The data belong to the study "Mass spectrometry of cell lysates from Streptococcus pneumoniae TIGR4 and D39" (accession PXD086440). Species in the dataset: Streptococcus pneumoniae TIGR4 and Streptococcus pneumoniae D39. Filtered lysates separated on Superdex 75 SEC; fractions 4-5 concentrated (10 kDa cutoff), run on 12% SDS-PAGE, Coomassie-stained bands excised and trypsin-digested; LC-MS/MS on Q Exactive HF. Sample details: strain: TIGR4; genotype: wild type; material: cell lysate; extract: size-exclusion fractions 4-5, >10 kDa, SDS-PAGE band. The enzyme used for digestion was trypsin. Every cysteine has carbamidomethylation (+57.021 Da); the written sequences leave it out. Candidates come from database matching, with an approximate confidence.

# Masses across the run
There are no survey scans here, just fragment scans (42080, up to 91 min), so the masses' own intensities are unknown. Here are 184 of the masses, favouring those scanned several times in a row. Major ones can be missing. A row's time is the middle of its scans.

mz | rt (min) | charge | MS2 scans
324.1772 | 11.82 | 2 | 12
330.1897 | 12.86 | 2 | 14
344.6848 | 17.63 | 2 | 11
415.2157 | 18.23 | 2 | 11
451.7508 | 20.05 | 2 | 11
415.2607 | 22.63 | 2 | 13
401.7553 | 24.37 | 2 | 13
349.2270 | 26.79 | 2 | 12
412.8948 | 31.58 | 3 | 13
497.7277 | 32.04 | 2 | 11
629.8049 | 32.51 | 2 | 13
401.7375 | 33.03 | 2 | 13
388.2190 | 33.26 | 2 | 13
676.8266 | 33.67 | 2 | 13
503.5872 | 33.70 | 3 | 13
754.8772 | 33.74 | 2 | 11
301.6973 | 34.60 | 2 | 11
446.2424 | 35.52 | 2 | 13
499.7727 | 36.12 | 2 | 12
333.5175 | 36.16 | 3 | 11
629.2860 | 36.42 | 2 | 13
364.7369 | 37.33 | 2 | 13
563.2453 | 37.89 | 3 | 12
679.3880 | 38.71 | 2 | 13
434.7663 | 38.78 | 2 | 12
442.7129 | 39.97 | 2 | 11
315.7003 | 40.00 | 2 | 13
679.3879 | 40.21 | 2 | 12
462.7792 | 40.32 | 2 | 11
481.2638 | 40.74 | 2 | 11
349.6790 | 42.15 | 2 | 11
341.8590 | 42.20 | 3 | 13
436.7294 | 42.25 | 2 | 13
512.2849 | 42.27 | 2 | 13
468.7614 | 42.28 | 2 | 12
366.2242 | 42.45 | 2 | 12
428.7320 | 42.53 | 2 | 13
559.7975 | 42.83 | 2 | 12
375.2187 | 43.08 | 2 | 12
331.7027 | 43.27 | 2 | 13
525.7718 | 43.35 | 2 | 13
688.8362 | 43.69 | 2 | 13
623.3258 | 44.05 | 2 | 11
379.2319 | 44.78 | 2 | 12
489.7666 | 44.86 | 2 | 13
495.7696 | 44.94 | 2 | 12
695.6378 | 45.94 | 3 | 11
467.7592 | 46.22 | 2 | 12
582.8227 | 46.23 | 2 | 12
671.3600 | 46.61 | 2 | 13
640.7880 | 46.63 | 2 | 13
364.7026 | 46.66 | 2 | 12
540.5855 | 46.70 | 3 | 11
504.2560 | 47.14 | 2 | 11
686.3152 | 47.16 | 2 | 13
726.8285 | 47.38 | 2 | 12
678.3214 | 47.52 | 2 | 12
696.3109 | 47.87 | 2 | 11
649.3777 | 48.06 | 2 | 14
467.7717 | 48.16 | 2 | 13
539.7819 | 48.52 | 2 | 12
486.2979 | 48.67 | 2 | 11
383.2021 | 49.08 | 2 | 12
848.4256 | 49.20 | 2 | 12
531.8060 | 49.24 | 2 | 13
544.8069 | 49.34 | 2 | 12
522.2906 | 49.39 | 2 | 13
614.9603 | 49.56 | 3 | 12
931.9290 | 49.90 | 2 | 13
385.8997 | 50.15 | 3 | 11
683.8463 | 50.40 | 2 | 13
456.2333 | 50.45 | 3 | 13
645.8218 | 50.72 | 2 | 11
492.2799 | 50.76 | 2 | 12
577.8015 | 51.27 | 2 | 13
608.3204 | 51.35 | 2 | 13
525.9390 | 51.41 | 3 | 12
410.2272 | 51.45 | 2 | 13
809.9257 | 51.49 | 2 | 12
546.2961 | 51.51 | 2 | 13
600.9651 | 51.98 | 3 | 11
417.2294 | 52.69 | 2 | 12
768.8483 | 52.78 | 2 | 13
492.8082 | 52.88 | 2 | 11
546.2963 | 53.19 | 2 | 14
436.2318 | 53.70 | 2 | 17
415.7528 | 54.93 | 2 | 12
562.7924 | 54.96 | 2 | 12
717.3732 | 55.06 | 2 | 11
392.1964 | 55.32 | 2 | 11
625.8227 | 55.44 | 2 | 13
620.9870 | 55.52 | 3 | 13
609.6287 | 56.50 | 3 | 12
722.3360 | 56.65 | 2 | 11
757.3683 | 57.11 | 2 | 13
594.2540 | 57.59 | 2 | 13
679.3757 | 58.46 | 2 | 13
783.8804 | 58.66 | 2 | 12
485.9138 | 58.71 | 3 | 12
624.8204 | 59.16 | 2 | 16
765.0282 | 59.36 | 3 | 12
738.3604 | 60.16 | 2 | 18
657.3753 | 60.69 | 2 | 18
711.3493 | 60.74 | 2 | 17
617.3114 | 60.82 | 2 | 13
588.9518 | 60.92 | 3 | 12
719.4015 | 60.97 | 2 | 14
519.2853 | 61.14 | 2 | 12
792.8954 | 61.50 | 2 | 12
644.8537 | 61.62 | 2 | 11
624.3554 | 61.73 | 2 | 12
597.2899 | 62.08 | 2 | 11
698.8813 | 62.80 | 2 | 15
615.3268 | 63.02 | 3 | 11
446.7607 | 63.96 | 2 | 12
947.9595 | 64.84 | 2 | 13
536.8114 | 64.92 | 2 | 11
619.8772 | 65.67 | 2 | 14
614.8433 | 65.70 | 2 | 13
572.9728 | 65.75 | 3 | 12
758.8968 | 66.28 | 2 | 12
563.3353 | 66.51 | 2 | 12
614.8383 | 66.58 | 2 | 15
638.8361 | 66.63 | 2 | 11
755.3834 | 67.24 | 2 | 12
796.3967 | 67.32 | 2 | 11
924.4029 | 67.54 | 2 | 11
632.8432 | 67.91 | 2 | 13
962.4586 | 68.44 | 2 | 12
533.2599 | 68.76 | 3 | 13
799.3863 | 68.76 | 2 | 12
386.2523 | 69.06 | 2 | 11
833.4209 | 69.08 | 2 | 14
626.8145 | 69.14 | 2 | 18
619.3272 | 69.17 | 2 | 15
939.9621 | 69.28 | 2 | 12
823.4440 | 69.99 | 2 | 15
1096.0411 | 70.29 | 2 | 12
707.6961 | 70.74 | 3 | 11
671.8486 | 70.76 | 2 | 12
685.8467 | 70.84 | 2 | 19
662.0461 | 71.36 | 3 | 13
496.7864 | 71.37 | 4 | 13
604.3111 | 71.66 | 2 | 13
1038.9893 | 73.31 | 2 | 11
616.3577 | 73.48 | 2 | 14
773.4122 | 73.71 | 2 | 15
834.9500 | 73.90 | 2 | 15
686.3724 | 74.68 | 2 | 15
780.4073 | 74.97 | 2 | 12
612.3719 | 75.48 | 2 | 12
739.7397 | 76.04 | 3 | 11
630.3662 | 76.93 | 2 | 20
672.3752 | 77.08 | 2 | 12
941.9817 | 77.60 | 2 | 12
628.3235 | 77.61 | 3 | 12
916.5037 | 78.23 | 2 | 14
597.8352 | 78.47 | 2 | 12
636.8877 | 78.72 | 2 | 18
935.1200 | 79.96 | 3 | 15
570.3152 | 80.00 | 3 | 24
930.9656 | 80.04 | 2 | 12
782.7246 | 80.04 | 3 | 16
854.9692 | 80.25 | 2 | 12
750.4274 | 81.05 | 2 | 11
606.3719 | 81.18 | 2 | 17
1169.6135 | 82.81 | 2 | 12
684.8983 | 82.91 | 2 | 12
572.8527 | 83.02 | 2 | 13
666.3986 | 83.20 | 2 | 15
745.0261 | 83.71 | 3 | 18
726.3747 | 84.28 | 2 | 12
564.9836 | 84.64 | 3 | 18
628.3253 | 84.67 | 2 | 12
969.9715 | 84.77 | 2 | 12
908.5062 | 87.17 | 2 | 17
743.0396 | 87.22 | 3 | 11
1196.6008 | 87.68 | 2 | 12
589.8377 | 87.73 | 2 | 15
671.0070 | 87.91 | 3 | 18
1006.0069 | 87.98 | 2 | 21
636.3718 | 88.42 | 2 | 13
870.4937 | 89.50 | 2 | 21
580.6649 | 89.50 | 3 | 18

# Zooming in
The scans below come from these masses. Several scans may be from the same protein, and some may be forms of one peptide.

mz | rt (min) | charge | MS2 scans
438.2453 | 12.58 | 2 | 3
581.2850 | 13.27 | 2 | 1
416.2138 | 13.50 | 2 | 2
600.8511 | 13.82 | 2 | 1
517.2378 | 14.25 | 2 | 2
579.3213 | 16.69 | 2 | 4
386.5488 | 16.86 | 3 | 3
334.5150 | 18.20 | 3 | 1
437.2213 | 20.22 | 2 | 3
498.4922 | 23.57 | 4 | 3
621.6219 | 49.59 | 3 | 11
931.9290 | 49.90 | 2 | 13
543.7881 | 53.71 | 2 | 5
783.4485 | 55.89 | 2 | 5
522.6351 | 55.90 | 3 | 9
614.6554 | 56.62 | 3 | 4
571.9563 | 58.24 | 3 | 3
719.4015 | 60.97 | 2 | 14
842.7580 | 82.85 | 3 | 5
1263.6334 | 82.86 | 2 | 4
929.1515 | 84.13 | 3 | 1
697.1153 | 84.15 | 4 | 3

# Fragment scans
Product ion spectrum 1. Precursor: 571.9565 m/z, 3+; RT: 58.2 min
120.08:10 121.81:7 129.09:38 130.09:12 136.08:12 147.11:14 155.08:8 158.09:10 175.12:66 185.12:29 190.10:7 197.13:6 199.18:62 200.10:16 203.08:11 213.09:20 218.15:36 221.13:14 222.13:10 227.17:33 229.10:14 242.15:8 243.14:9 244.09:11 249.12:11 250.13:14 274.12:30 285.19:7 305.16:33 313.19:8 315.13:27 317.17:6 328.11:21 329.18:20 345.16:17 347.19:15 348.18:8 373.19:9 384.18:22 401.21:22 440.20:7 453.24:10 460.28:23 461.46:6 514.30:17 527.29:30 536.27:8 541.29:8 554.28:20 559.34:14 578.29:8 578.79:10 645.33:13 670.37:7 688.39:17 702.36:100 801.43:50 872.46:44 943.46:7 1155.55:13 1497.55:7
Top hit: LLAGADPDDGTEVIEAK
Conf.: 99%
Interpreted peaks: a2 at 199.18; y2 at 218.15; b2 at 227.17; internal AGAD at 315.13; y4 at 460.28; internal DPD at 328.11; y3-H2O at 329.18; y6 at 688.39; internal AGA at 200.10; y3 at 347.19; y1 at 147.11; y5 at 559.34; y11-H2O at 1155.55; y1-NH3 at 130.09; internal GAD at 244.09; y11-H2O²⁺ iso1 at 578.79; b6 at 541.29; y11-H2O²⁺ at 578.29; internal LAGA at 313.19; internal LAG at 242.15; y9-H2O at 943.46; y6-H2O at 670.37

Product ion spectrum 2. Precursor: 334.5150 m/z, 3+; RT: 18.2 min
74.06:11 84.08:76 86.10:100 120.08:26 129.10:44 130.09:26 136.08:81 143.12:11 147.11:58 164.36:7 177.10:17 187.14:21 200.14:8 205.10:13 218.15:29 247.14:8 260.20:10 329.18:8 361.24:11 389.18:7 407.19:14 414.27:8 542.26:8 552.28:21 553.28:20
Top hit: KYDYATLK
Conf.: 99%
Interpreted peaks: Imm-L/I at 86.10; Imm-Y at 136.08; Imm-K-NH3 at 84.08; y1 at 147.11; y1-H2O at 129.10; y1-NH3 at 130.09; b3 at 407.19; y3 at 361.24; y1²⁺ at 74.06; y2 at 260.20; y4-H2O at 414.27; b3-H2O at 389.18

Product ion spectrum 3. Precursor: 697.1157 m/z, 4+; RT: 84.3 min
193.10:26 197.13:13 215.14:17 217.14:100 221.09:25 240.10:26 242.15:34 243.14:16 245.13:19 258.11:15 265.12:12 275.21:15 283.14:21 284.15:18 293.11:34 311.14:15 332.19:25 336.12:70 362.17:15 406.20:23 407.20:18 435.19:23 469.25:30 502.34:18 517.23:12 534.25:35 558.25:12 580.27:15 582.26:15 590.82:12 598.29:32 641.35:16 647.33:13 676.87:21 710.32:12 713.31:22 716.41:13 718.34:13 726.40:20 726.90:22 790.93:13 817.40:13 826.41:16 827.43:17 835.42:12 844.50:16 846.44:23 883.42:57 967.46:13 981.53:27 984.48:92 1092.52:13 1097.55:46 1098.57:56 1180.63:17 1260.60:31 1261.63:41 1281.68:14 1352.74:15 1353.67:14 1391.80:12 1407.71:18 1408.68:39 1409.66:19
Top hit: LQYEISTLEQEVATAQHQVDNLKK
Conf.: 99%
Interpreted peaks: b4 at 534.25; b2 at 242.15; y8 at 981.53; internal YEI at 406.20; y15-NH3²⁺ at 846.44; y13²⁺ iso1 at 726.90; y12²⁺ at 676.87; y13²⁺ at 726.40; y4 at 502.34; y10 at 1180.63; y7 at 844.50; y11²⁺ at 641.35; y12 at 1352.74; y2 at 275.21; y11 at 1281.68; b5 at 647.33; y14²⁺ at 790.93; b7-H2O at 817.40; b4-NH3 at 517.23; b7 at 835.42; y10²⁺ at 590.82
Probably mixed in: LMGYDVFYLTGLDEHGQK (3+, m/z 696.00): b2 at 245.13; y3 at 332.19; y4 at 469.25; y7 at 826.41; y9 at 984.48; y10 at 1097.55; b11 at 1260.60

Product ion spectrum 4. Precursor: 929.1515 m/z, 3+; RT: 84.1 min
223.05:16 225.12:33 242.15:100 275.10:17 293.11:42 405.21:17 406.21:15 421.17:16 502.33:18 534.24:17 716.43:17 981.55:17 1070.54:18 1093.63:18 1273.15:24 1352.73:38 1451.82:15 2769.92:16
Same neutral mass as scan 3, at another charge and at about the same time. The peaks in common include that scan's b2, y4, y8 and y12.
Top hit: LQYEISTLEQEVATAQHQVDNLKK
Conf.: 90%
Interpreted peaks: b2 at 242.15; internal YE at 293.11; y12 at 1352.73; b2-NH3 at 225.12; y4 at 502.33; y6 at 716.43; b3 at 405.21; y8 at 981.55; y13 at 1451.82

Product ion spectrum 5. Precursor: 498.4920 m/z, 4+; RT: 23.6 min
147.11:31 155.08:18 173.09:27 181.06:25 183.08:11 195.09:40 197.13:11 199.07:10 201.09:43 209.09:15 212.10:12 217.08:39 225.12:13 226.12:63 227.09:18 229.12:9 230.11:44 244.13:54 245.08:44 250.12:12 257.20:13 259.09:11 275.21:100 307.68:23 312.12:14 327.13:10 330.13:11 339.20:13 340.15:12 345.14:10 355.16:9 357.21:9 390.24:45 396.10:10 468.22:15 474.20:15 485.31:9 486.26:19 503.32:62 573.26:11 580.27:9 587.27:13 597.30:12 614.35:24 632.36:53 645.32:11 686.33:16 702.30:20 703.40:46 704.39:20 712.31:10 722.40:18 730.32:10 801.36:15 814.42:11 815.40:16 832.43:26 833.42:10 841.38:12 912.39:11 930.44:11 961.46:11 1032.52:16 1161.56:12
Top hit: TQDELDKEAEEAELDKK
Conf.: 99%
Interpreted peaks: y2 at 275.21; y4 at 503.32; internal DK at 244.13; y5 at 632.36; y6 at 703.40; y3 at 390.24; internal DE at 245.08; b2 at 230.11; internal EA at 201.09; internal DE-CO at 217.08; y1 at 147.11; internal EA-CO at 173.09; y7 at 832.43; y5-H2O at 614.35; y5-H2O²⁺ at 307.68; b6 at 702.30; internal ELDK at 486.26; y7-NH3 at 815.40; y9 at 1032.52; b14²⁺ at 801.36; internal EAE-H2O at 312.12; y2-H2O at 257.20; b5 at 587.27; y10 at 1161.56; b2-H2O at 212.10; internal EAE at 330.13; internal EE at 259.09; y11²⁺ at 645.32; internal EA-H2O at 183.08; y7-H2O at 814.42; b3-H2O at 327.13; b3 at 345.14; y4-H2O at 485.31; internal LD at 229.12; internal LDK at 357.21

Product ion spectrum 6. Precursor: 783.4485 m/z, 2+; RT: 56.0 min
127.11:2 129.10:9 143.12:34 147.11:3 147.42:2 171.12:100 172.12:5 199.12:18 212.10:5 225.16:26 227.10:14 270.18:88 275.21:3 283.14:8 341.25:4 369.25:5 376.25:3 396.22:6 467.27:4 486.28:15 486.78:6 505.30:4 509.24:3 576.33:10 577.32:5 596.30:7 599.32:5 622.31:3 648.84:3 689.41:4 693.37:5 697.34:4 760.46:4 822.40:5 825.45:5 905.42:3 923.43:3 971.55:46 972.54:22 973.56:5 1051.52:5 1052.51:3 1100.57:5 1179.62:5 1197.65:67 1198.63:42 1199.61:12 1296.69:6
Top hit: AVVVPEPNALAETKK
Conf.: 99%
Interpreted peaks: b3 at 270.18; y11 at 1197.65; y9 at 971.55; a2 at 143.12; b10-H2O at 972.54; y9²⁺ at 486.28; internal PE at 227.10; y5 at 576.33; y1-H2O at 129.10; internal PNA at 283.14; internal PNALAE at 596.30; internal PNAL at 396.22; y12 at 1296.69; y11²⁺ at 599.32; y11-H2O at 1179.62; b4 at 369.25; internal PN at 212.10; y6 at 689.41; y4 at 505.30; y7 at 760.46; a4 at 341.25; y3 at 376.25; y1 at 147.11; y2 at 275.21

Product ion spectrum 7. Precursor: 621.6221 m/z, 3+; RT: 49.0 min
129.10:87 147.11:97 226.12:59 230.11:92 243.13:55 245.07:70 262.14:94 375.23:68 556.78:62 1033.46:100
Compared with scan 5, this peptide measures about 128.09 Da lighter. Recurring here: scan 5's b2 and y1. Moved by the same mass: scan 5's y3 to 262.14 (y2 here), y4 to 375.23 (y3 here), y10 to 1033.46 (y9 here).
Top hit: TQDELDKEAEEAELDK
Conf.: 90%
Interpreted peaks: y9 at 1033.46; y1 at 147.11; y2 at 262.14; b2 at 230.11; y1-H2O at 129.10; internal DE at 245.07; y3 at 375.23

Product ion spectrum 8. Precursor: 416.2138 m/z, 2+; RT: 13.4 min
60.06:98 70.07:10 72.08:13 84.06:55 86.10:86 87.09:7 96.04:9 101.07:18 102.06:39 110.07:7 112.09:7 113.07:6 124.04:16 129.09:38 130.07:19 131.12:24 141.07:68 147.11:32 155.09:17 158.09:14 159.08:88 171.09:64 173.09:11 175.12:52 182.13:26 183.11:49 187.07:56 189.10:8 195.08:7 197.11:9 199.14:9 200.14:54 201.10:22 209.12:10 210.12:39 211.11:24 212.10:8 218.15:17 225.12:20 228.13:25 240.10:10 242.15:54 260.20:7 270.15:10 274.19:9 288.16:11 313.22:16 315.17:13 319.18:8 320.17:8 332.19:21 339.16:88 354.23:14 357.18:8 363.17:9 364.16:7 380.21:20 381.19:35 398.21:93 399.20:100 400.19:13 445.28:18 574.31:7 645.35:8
Top hit: GEAELNAK
Conf.: 99%
Interpreted peaks: a2 at 159.08; Imm-L/I at 86.10; b2 at 187.07; y2-H2O at 200.14; Imm-E at 102.06; y1 at 147.11; y3 at 332.19; y4 at 445.28; y2 at 218.15; y3-NH3 at 315.17; b3-H2O at 240.10; y6 at 645.35; internal ELN at 357.18; y5 at 574.31

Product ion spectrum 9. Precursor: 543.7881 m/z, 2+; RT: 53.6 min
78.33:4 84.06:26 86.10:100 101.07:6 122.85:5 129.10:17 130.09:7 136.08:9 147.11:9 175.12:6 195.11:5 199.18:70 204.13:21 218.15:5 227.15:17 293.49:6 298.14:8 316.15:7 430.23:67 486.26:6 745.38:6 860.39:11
Top hit: LLDSLDPEGK
Conf.: 99%
Interpreted peaks: Imm-L/I at 86.10; a2 at 199.18; y4 at 430.23; y2 at 204.13; y1-H2O at 129.10; y8 at 860.39; y1 at 147.11; y1-NH3 at 130.09; y3-NH3 at 316.15; y7 at 745.38

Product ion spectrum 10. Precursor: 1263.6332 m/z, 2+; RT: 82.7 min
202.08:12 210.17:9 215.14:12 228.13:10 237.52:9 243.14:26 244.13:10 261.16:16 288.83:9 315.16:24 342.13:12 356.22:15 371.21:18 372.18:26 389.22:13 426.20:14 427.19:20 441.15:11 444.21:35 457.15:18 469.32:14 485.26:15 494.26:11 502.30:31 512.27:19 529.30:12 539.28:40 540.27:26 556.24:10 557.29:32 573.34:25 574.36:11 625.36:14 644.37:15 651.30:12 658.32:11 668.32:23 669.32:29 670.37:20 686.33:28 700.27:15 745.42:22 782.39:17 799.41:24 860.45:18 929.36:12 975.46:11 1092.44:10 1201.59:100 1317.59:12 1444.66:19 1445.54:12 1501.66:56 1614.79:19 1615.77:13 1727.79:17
Top hit: EISNLEILLGGADPEDDTAALQNK
Conf.: 99%
Interpreted peaks: y11 at 1201.59; y15 at 1501.66; b5-H2O at 539.28; b4 at 444.21; b5 at 557.29; y4 at 502.30; b6-NH3 at 669.32; b6 at 686.33; y3-NH3 at 372.18; b5-NH3 at 540.27; b2 at 243.14; y5 at 573.34; internal ISN at 315.16; b7 at 799.41; b6-H2O at 668.32; y7 at 745.42; b4-NH3 at 427.19; y14 at 1444.66; y16 at 1614.79; y8 at 860.45; internal DPED at 457.15; y3-H2O at 371.21; b7-NH3 at 782.39; y2 at 261.16; internal LEI at 356.22; y6 at 644.37; b4-H2O at 426.20; y3 at 389.22; a2 at 215.14; internal SN at 202.08; a5 at 529.30; internal DPE at 342.13; y9 at 975.46; y2-NH3 at 244.13; internal NL at 228.13

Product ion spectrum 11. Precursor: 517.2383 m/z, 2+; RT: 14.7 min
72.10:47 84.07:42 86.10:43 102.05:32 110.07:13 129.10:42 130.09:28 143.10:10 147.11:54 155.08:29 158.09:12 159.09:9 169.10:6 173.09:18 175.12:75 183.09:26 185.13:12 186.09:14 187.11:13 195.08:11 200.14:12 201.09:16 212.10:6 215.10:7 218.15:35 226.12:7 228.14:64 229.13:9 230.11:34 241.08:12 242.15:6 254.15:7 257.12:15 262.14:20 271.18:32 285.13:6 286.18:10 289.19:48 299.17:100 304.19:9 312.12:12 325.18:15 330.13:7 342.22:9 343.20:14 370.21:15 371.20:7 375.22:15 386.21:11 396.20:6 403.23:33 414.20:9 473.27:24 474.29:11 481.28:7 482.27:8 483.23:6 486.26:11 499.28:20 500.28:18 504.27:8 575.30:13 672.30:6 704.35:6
Against scan 7, this peptide measures about 829.38 Da lighter. The peaks in common include that scan's y1, y2 and y3.
Top hit: EAEEAELDK
Conf.: 99%
Interpreted peaks: y1 at 147.11; Imm-L/I at 86.10; y1-H2O at 129.10; a1 at 102.05; y1-NH3 at 130.09; y2 at 262.14; a2 at 173.09; b2 at 201.09; y3 at 375.22; y5 at 575.30; b3-H2O at 312.12; y4-H2O at 486.26; y4 at 504.27; b3 at 330.13; y6 at 704.35

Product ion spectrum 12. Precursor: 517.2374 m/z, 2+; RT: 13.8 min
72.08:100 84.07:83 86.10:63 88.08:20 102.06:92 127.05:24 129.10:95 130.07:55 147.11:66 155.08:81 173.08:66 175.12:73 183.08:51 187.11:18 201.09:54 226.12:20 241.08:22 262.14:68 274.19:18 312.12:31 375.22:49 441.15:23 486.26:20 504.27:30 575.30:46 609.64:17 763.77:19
Same precursor as scan 11. The peaks in common include scan 11's b2, y1, y2, y3 and y5.
Top hit: EAEEAELDK
Conf.: 99%
Interpreted peaks: y1-H2O at 129.10; a1 at 102.06; y2 at 262.14; y1 at 147.11; Imm-L/I at 86.10; b2 at 201.09; b2-H2O at 183.08; y3 at 375.22; y5 at 575.30; b3-H2O at 312.12; b4-H2O at 441.15

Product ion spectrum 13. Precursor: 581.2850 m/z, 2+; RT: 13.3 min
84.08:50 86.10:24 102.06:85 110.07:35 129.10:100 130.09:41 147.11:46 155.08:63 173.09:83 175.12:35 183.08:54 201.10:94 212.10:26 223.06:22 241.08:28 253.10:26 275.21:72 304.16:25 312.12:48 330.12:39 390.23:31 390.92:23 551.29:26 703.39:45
Relative to scan 11, the neutral mass is about 128.09 Da heavier. Recurring here: that scan's b3 and y1. Shifted by that mass: that scan's y2 to 390.23 (y3 here), y5 to 703.39 (y6 here).
Top hit: EAEEAELDKK
Conf.: 99%
Interpreted peaks: y1-H2O at 129.10; a1 at 102.06; a2 at 173.09; y2 at 275.21; b2-H2O at 183.08; Imm-K-NH3 at 84.08; b3-H2O at 312.12; y1 at 147.11; y6 at 703.39; y1-NH3 at 130.09; b3 at 330.12; y3 at 390.23; Imm-L/I at 86.10

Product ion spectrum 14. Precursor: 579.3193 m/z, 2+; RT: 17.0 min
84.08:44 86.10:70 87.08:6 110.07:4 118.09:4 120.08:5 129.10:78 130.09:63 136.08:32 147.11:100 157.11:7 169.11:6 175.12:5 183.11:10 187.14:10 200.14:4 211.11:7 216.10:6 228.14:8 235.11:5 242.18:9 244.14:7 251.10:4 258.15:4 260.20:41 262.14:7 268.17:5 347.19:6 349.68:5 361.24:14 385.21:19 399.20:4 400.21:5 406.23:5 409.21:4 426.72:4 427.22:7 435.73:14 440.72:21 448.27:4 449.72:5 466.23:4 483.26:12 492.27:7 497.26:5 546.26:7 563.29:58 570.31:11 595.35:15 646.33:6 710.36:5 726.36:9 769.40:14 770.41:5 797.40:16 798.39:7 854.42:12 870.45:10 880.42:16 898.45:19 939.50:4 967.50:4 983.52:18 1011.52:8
Compared with scan 2, the neutral mass is about 156.10 Da heavier. Recurring here: scan 2's y1, y2 and y3. Moved by the same mass: that scan's b3 to 563.29 (b4 here).
Top hit: RKYDYATLK
Conf.: 99%
Interpreted peaks: y1 at 147.11; y1-H2O at 129.10; Imm-L/I at 86.10; y1-NH3 at 130.09; b4 at 563.29; Imm-K-NH3 at 84.08; y2 at 260.20; Imm-Y at 136.08; b7-H2O²⁺ at 440.72; b7 at 898.45; y8-H2O at 983.52; b7-H2O at 880.42; b6 at 797.40; y5 at 595.35; a6 at 769.40; y3 at 361.24; precursor-H2O²⁺ at 570.31; a7 at 870.45; b5 at 726.36; y2-H2O at 242.18; b8 at 1011.52; b4-NH3 at 546.26; internal YA at 235.11; b2-NH3 at 268.17; b8-H2O²⁺ at 497.26; b7²⁺ at 449.72; y6 at 710.36; b3 at 448.27; b6²⁺ at 399.20

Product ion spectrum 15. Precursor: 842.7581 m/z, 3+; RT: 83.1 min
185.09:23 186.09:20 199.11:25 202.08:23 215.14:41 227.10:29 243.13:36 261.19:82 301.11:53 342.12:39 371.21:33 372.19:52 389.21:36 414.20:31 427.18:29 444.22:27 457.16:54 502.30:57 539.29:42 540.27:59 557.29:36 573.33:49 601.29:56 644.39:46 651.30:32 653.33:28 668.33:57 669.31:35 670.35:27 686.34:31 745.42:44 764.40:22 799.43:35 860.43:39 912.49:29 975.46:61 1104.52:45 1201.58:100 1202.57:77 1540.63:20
The same neutral mass as scan 10, at another charge and at about the same time. The peaks in common include scan 10's y3, y4, y5, y6, y7, y8, y9 and y11.
Top hit: EISNLEILLGGADPEDDTAALQNK
Conf.: 99%
Interpreted peaks: y11 at 1201.58; y9 at 975.46; b5-NH3 at 540.27; y4 at 502.30; b6-H2O at 668.33; y11²⁺ at 601.29; internal GGAD at 301.11; y3-NH3 at 372.19; y5 at 573.33; y6 at 644.39; y10 at 1104.52; y7 at 745.42; b5-H2O at 539.29; a2 at 215.14; y8 at 860.43; b5 at 557.29; y3 at 389.21; b2 at 243.13; b6-NH3 at 669.31; b7 at 799.43; y3-H2O at 371.21; b6 at 686.34; internal PE at 227.10; b4-NH3 at 427.18; b8 at 912.49; b4 at 444.22; internal PE-CO at 199.11; internal SN at 202.08; internal GGA at 186.09

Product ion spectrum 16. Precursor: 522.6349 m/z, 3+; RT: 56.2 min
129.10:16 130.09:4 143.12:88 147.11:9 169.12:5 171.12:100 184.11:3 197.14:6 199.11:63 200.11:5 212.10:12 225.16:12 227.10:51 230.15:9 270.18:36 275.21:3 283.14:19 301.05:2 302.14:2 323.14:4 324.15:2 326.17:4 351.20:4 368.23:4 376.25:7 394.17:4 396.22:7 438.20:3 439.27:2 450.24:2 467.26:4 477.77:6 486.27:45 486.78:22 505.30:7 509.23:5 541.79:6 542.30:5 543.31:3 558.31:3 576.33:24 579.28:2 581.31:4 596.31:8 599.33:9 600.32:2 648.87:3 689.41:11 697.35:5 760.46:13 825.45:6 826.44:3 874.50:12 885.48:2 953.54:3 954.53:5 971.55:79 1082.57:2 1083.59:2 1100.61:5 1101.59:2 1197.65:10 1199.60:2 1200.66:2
Same neutral mass as scan 6, at another charge and at about the same time. Recurring here: that scan's y3, y4, y5, y6, y7, y9, y11 and y11²⁺.
Top hit: AVVVPEPNALAETKK
Conf.: 99%
Interpreted peaks: a2 at 143.12; y9 at 971.55; internal PE at 227.10; b3 at 270.18; y5 at 576.33; internal PNA at 283.14; y1-H2O at 129.10; y7 at 760.46; internal PN at 212.10; y8 at 874.50; y6 at 689.41; y11 at 1197.65; y1 at 147.11; internal TK at 230.15; y11²⁺ at 599.33; y4 at 505.30; y3 at 376.25; internal PNAL at 396.22; y10-H2O²⁺ at 541.79; y9-NH3²⁺ at 477.77; y9-NH3 at 954.53; y10 at 1100.61; internal PEPNA at 509.23; y1-NH3 at 130.09; internal PNALA at 467.26; internal VPE at 326.17; y9-H2O at 953.54; y2 at 275.21; internal PN-CO at 184.11; internal PEP at 324.15; y10-H2O at 1082.57

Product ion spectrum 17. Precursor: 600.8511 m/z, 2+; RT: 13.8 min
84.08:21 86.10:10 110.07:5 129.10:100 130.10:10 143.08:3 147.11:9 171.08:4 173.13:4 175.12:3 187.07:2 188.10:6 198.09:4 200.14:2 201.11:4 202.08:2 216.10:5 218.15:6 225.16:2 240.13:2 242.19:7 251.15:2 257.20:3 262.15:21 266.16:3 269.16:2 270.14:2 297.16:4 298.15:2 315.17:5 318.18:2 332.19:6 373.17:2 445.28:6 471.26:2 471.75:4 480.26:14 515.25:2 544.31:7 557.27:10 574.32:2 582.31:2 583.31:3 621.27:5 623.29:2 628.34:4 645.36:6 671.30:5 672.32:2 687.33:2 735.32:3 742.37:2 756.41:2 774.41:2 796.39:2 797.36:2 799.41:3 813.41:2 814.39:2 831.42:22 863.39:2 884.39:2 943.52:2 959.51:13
Against scan 8, the neutral mass is about 369.27 Da heavier. Shared peaks include that scan's y1, y2, y3, y4 and y6.
Top hit: LKKGEAELNAK
Conf.: 99%
Interpreted peaks: y1-H2O at 129.10; y8 at 831.42; Imm-K-NH3 at 84.08; y9²⁺ at 480.26; y9 at 959.51; Imm-L/I at 86.10; y1 at 147.11; b2 at 242.19; y10²⁺ at 544.31; y3 at 332.19; y2 at 218.15; y4 at 445.28; y6 at 645.36; y3-NH3 at 315.17; y9-NH3²⁺ at 471.75; y6-NH3 at 628.34; y8-H2O at 813.41; y7 at 774.41; y9-H2O²⁺ at 471.26; y2-H2O at 200.14; y5 at 574.32; b2-NH3 at 225.16; y8-NH3 at 814.39

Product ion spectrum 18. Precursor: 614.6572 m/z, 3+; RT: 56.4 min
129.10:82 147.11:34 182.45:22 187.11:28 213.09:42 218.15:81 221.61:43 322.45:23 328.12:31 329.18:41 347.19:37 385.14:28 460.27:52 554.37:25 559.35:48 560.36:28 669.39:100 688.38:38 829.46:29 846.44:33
Compared with scan 1, this peptide measures about 128.10 Da heavier. Recurring here: that scan's y1, y2, y3, y4, y5 and y6. Moved by the same mass: scan 1's b6 to 669.39 (b7 here).
Top hit: KLLAGADPDDGTEVIEAK
Conf.: 99%
Interpreted peaks: b7 at 669.39; y1-H2O at 129.10; y2 at 218.15; y4 at 460.27; y5 at 559.35; internal DP at 213.09; y3-H2O at 329.18; y6 at 688.38; y3 at 347.19; y1 at 147.11; y8 at 846.44; internal DPD at 328.12; b6 at 554.37

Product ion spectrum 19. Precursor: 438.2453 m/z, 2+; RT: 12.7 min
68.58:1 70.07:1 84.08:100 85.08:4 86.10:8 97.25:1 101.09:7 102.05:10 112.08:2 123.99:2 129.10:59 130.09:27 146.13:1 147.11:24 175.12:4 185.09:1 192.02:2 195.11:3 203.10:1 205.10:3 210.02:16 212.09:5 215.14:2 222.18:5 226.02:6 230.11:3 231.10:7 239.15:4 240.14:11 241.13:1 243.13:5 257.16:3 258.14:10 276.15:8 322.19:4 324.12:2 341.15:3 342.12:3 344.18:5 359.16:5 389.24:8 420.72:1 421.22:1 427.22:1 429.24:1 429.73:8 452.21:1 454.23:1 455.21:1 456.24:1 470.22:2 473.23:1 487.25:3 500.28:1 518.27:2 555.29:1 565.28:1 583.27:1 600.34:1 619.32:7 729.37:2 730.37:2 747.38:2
Top hit: KQTELEK
Conf.: 99%
Interpreted peaks: Imm-K-NH3 at 84.08; y1-H2O at 129.10; y1-NH3 at 130.09; y1 at 147.11; b2-NH3 at 240.14; y2-H2O at 258.14; Imm-E at 102.05; y3 at 389.24; precursor-NH3²⁺ at 429.73; y2 at 276.15; Imm-L/I at 86.10; y5 at 619.32; internal TEL at 344.18; b2-H2O at 239.15; b4 at 487.25; b2 at 257.16; y6-NH3 at 730.37; b4-NH3 at 470.22; b6 at 729.37; y6 at 747.38; y4 at 518.27; precursor-H2O²⁺ at 429.24; y4-H2O at 500.28; b5 at 600.34

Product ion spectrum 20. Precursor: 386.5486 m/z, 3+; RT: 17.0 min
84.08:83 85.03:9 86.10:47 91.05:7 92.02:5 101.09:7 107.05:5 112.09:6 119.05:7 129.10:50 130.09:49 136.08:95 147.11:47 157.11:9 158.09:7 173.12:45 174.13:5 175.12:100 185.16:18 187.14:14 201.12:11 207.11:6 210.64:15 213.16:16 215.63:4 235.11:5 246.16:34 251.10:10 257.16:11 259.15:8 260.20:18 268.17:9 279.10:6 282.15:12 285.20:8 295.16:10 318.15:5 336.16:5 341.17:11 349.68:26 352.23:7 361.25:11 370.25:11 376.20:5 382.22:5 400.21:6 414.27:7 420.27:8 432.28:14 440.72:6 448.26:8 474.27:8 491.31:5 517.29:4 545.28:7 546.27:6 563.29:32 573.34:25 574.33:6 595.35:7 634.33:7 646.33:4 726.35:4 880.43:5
The same neutral mass as scan 14, at another charge and at about the same time. Recurring here: that scan's b3, b4, b5, y2 and y5.
Top hit: RKYDYATLK
Conf.: 99%
Interpreted peaks: Imm-Y at 136.08; Imm-K-NH3 at 84.08; y1-H2O at 129.10; y1-NH3 at 130.09; Imm-L/I at 86.10; b4 at 563.29; y2 at 260.20; y4 at 432.28; b4²⁺ at 282.15; b3 at 448.26; a3 at 420.27; b2 at 285.20; y4-H2O at 414.27; y5 at 595.35; b4-H2O at 545.28; b4-NH3 at 546.27; Imm-R-NH3 at 112.09; b7-H2O²⁺ at 440.72; internal YAT-H2O at 318.15; internal YAT at 336.16; b7-H2O at 880.43; b3-H2O²⁺ at 215.63; b5 at 726.35

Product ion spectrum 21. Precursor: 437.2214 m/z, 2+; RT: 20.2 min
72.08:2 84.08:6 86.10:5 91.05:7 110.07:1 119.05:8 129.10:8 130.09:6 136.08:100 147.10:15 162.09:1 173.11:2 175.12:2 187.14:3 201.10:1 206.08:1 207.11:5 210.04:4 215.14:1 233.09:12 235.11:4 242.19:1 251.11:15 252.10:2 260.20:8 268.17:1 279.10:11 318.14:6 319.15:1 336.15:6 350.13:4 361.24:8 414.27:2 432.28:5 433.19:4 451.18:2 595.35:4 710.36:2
Relative to scan 2, the neutral mass is about 128.09 Da lighter. Shared peaks include that scan's y2 and y3. Shifted by that mass: scan 2's b3 to 279.10 (b2 here).
Top hit: YDYATLK
Conf.: 99%
Interpreted peaks: Imm-Y at 136.08; a2 at 251.11; b2 at 279.10; y2 at 260.20; y3 at 361.24; y1-H2O at 129.10; y1-NH3 at 130.09; internal YAT at 336.15; internal YAT-H2O at 318.14; Imm-L/I at 86.10; y4 at 432.28; internal YA-CO at 207.11; internal DYA at 350.13; internal YA at 235.11; y5 at 595.35; internal TL-CO at 187.14; internal DYAT at 451.18; y4-H2O at 414.27; internal TL at 215.14; y2-H2O at 242.19

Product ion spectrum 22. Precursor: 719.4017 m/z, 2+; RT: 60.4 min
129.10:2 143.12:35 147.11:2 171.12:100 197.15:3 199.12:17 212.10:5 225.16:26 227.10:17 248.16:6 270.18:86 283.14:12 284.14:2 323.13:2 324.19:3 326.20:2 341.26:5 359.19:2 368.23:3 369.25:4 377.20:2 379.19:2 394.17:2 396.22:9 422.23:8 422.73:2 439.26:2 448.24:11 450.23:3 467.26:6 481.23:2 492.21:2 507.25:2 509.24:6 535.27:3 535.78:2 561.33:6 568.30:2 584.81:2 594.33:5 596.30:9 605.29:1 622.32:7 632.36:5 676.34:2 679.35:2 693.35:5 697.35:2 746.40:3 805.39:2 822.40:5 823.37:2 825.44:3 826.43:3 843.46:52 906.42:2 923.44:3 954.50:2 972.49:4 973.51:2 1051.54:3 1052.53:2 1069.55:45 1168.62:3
Compared with scan 6, the neutral mass is about 128.09 Da lighter. Recurring here: scan 6's b3, b4 and y1. Moved by the same mass: that scan's y3 to 248.16 (y2 here), y4 to 377.20 (y3 here), y5 to 448.24 (y4 here), y6 to 561.33 (y5 here), y7 to 632.36 (y6 here).
Top hit: AVVVPEPNALAETK
Conf.: 99%
Interpreted peaks: b3 at 270.18; y8 at 843.46; y10 at 1069.55; a2 at 143.12; internal PE at 227.10; internal PNA at 283.14; y4 at 448.24; internal PNALAE at 596.30; internal PNAL at 396.22; y8²⁺ at 422.23; internal PEPNAL at 622.32; internal PNALA at 467.26; y5 at 561.33; y2 at 248.16; a4 at 341.26; y6 at 632.36; internal PN at 212.10; b4 at 369.25; y9 at 972.49; y10²⁺ at 535.27; y10-H2O at 1051.54; y8-H2O at 825.44; y11 at 1168.62; y7 at 746.40; y8-NH3 at 826.43; y3 at 377.20; y3-H2O at 359.19; y10-NH3 at 1052.53; y1 at 147.11; y1-H2O at 129.10; y9-H2O at 954.50; y11²⁺ at 584.81

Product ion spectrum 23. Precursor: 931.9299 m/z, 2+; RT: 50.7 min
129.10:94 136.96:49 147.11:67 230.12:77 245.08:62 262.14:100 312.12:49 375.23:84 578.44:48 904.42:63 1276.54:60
The same neutral mass as scan 7, at another charge, but 2 min later. The peaks in common include that scan's b2, y1, y2 and y3.
Top hit: TQDELDKEAEEAELDK
Conf.: 90%
Interpreted peaks: y2 at 262.14; y1-H2O at 129.10; y3 at 375.23; b2 at 230.12; y1 at 147.11; y8 at 904.42; internal DE at 245.08

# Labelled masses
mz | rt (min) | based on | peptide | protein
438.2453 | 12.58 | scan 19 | KQTELEK | pspA
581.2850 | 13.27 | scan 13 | EAEEAELDKK | pspA
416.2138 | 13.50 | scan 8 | GEAELNAK | pspA
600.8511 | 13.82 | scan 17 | LKKGEAELNAK | pspA
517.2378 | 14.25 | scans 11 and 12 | EAEEAELDK | pspA
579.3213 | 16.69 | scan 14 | RKYDYATLK | pspA
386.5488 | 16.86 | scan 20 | RKYDYATLK | pspA
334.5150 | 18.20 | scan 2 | KYDYATLK | pspA
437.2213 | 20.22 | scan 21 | YDYATLK | pspA
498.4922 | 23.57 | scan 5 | TQDELDKEAEEAELDKK | pspA
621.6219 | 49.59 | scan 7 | TQDELDKEAEEAELDK | pspA
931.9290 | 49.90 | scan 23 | TQDELDKEAEEAELDK | pspA
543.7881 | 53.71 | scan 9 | LLDSLDPEGK | pspA
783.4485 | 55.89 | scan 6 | AVVVPEPNALAETKK | pspA
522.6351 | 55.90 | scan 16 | AVVVPEPNALAETKK | pspA
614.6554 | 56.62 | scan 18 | KLLAGADPDDGTEVIEAK | pspA
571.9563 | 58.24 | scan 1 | LLAGADPDDGTEVIEAK | pspA
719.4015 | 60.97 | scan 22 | AVVVPEPNALAETK | pspA
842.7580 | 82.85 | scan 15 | EISNLEILLGGADPEDDTAALQNK | pspA
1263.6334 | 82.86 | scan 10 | EISNLEILLGGADPEDDTAALQNK | pspA
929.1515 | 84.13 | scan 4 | LQYEISTLEQEVATAQHQVDNLKK | pspA
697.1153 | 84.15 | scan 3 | LQYEISTLEQEVATAQHQVDNLKK | pspA

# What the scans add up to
- Scans 1, 2, 3, 4, 5, 6, 7, 8, 9, 10, 11, 12, 13, 14, 15, 16, 17, 18, 19, 20, 21, 22 and 23: 17 peptides of Pneumococcal surface protein A (pspA, A0A0H2UMZ8). These scans cover residues 156-170, 184-192, 210-261, 268-301 and 315-338 of its 744 residues.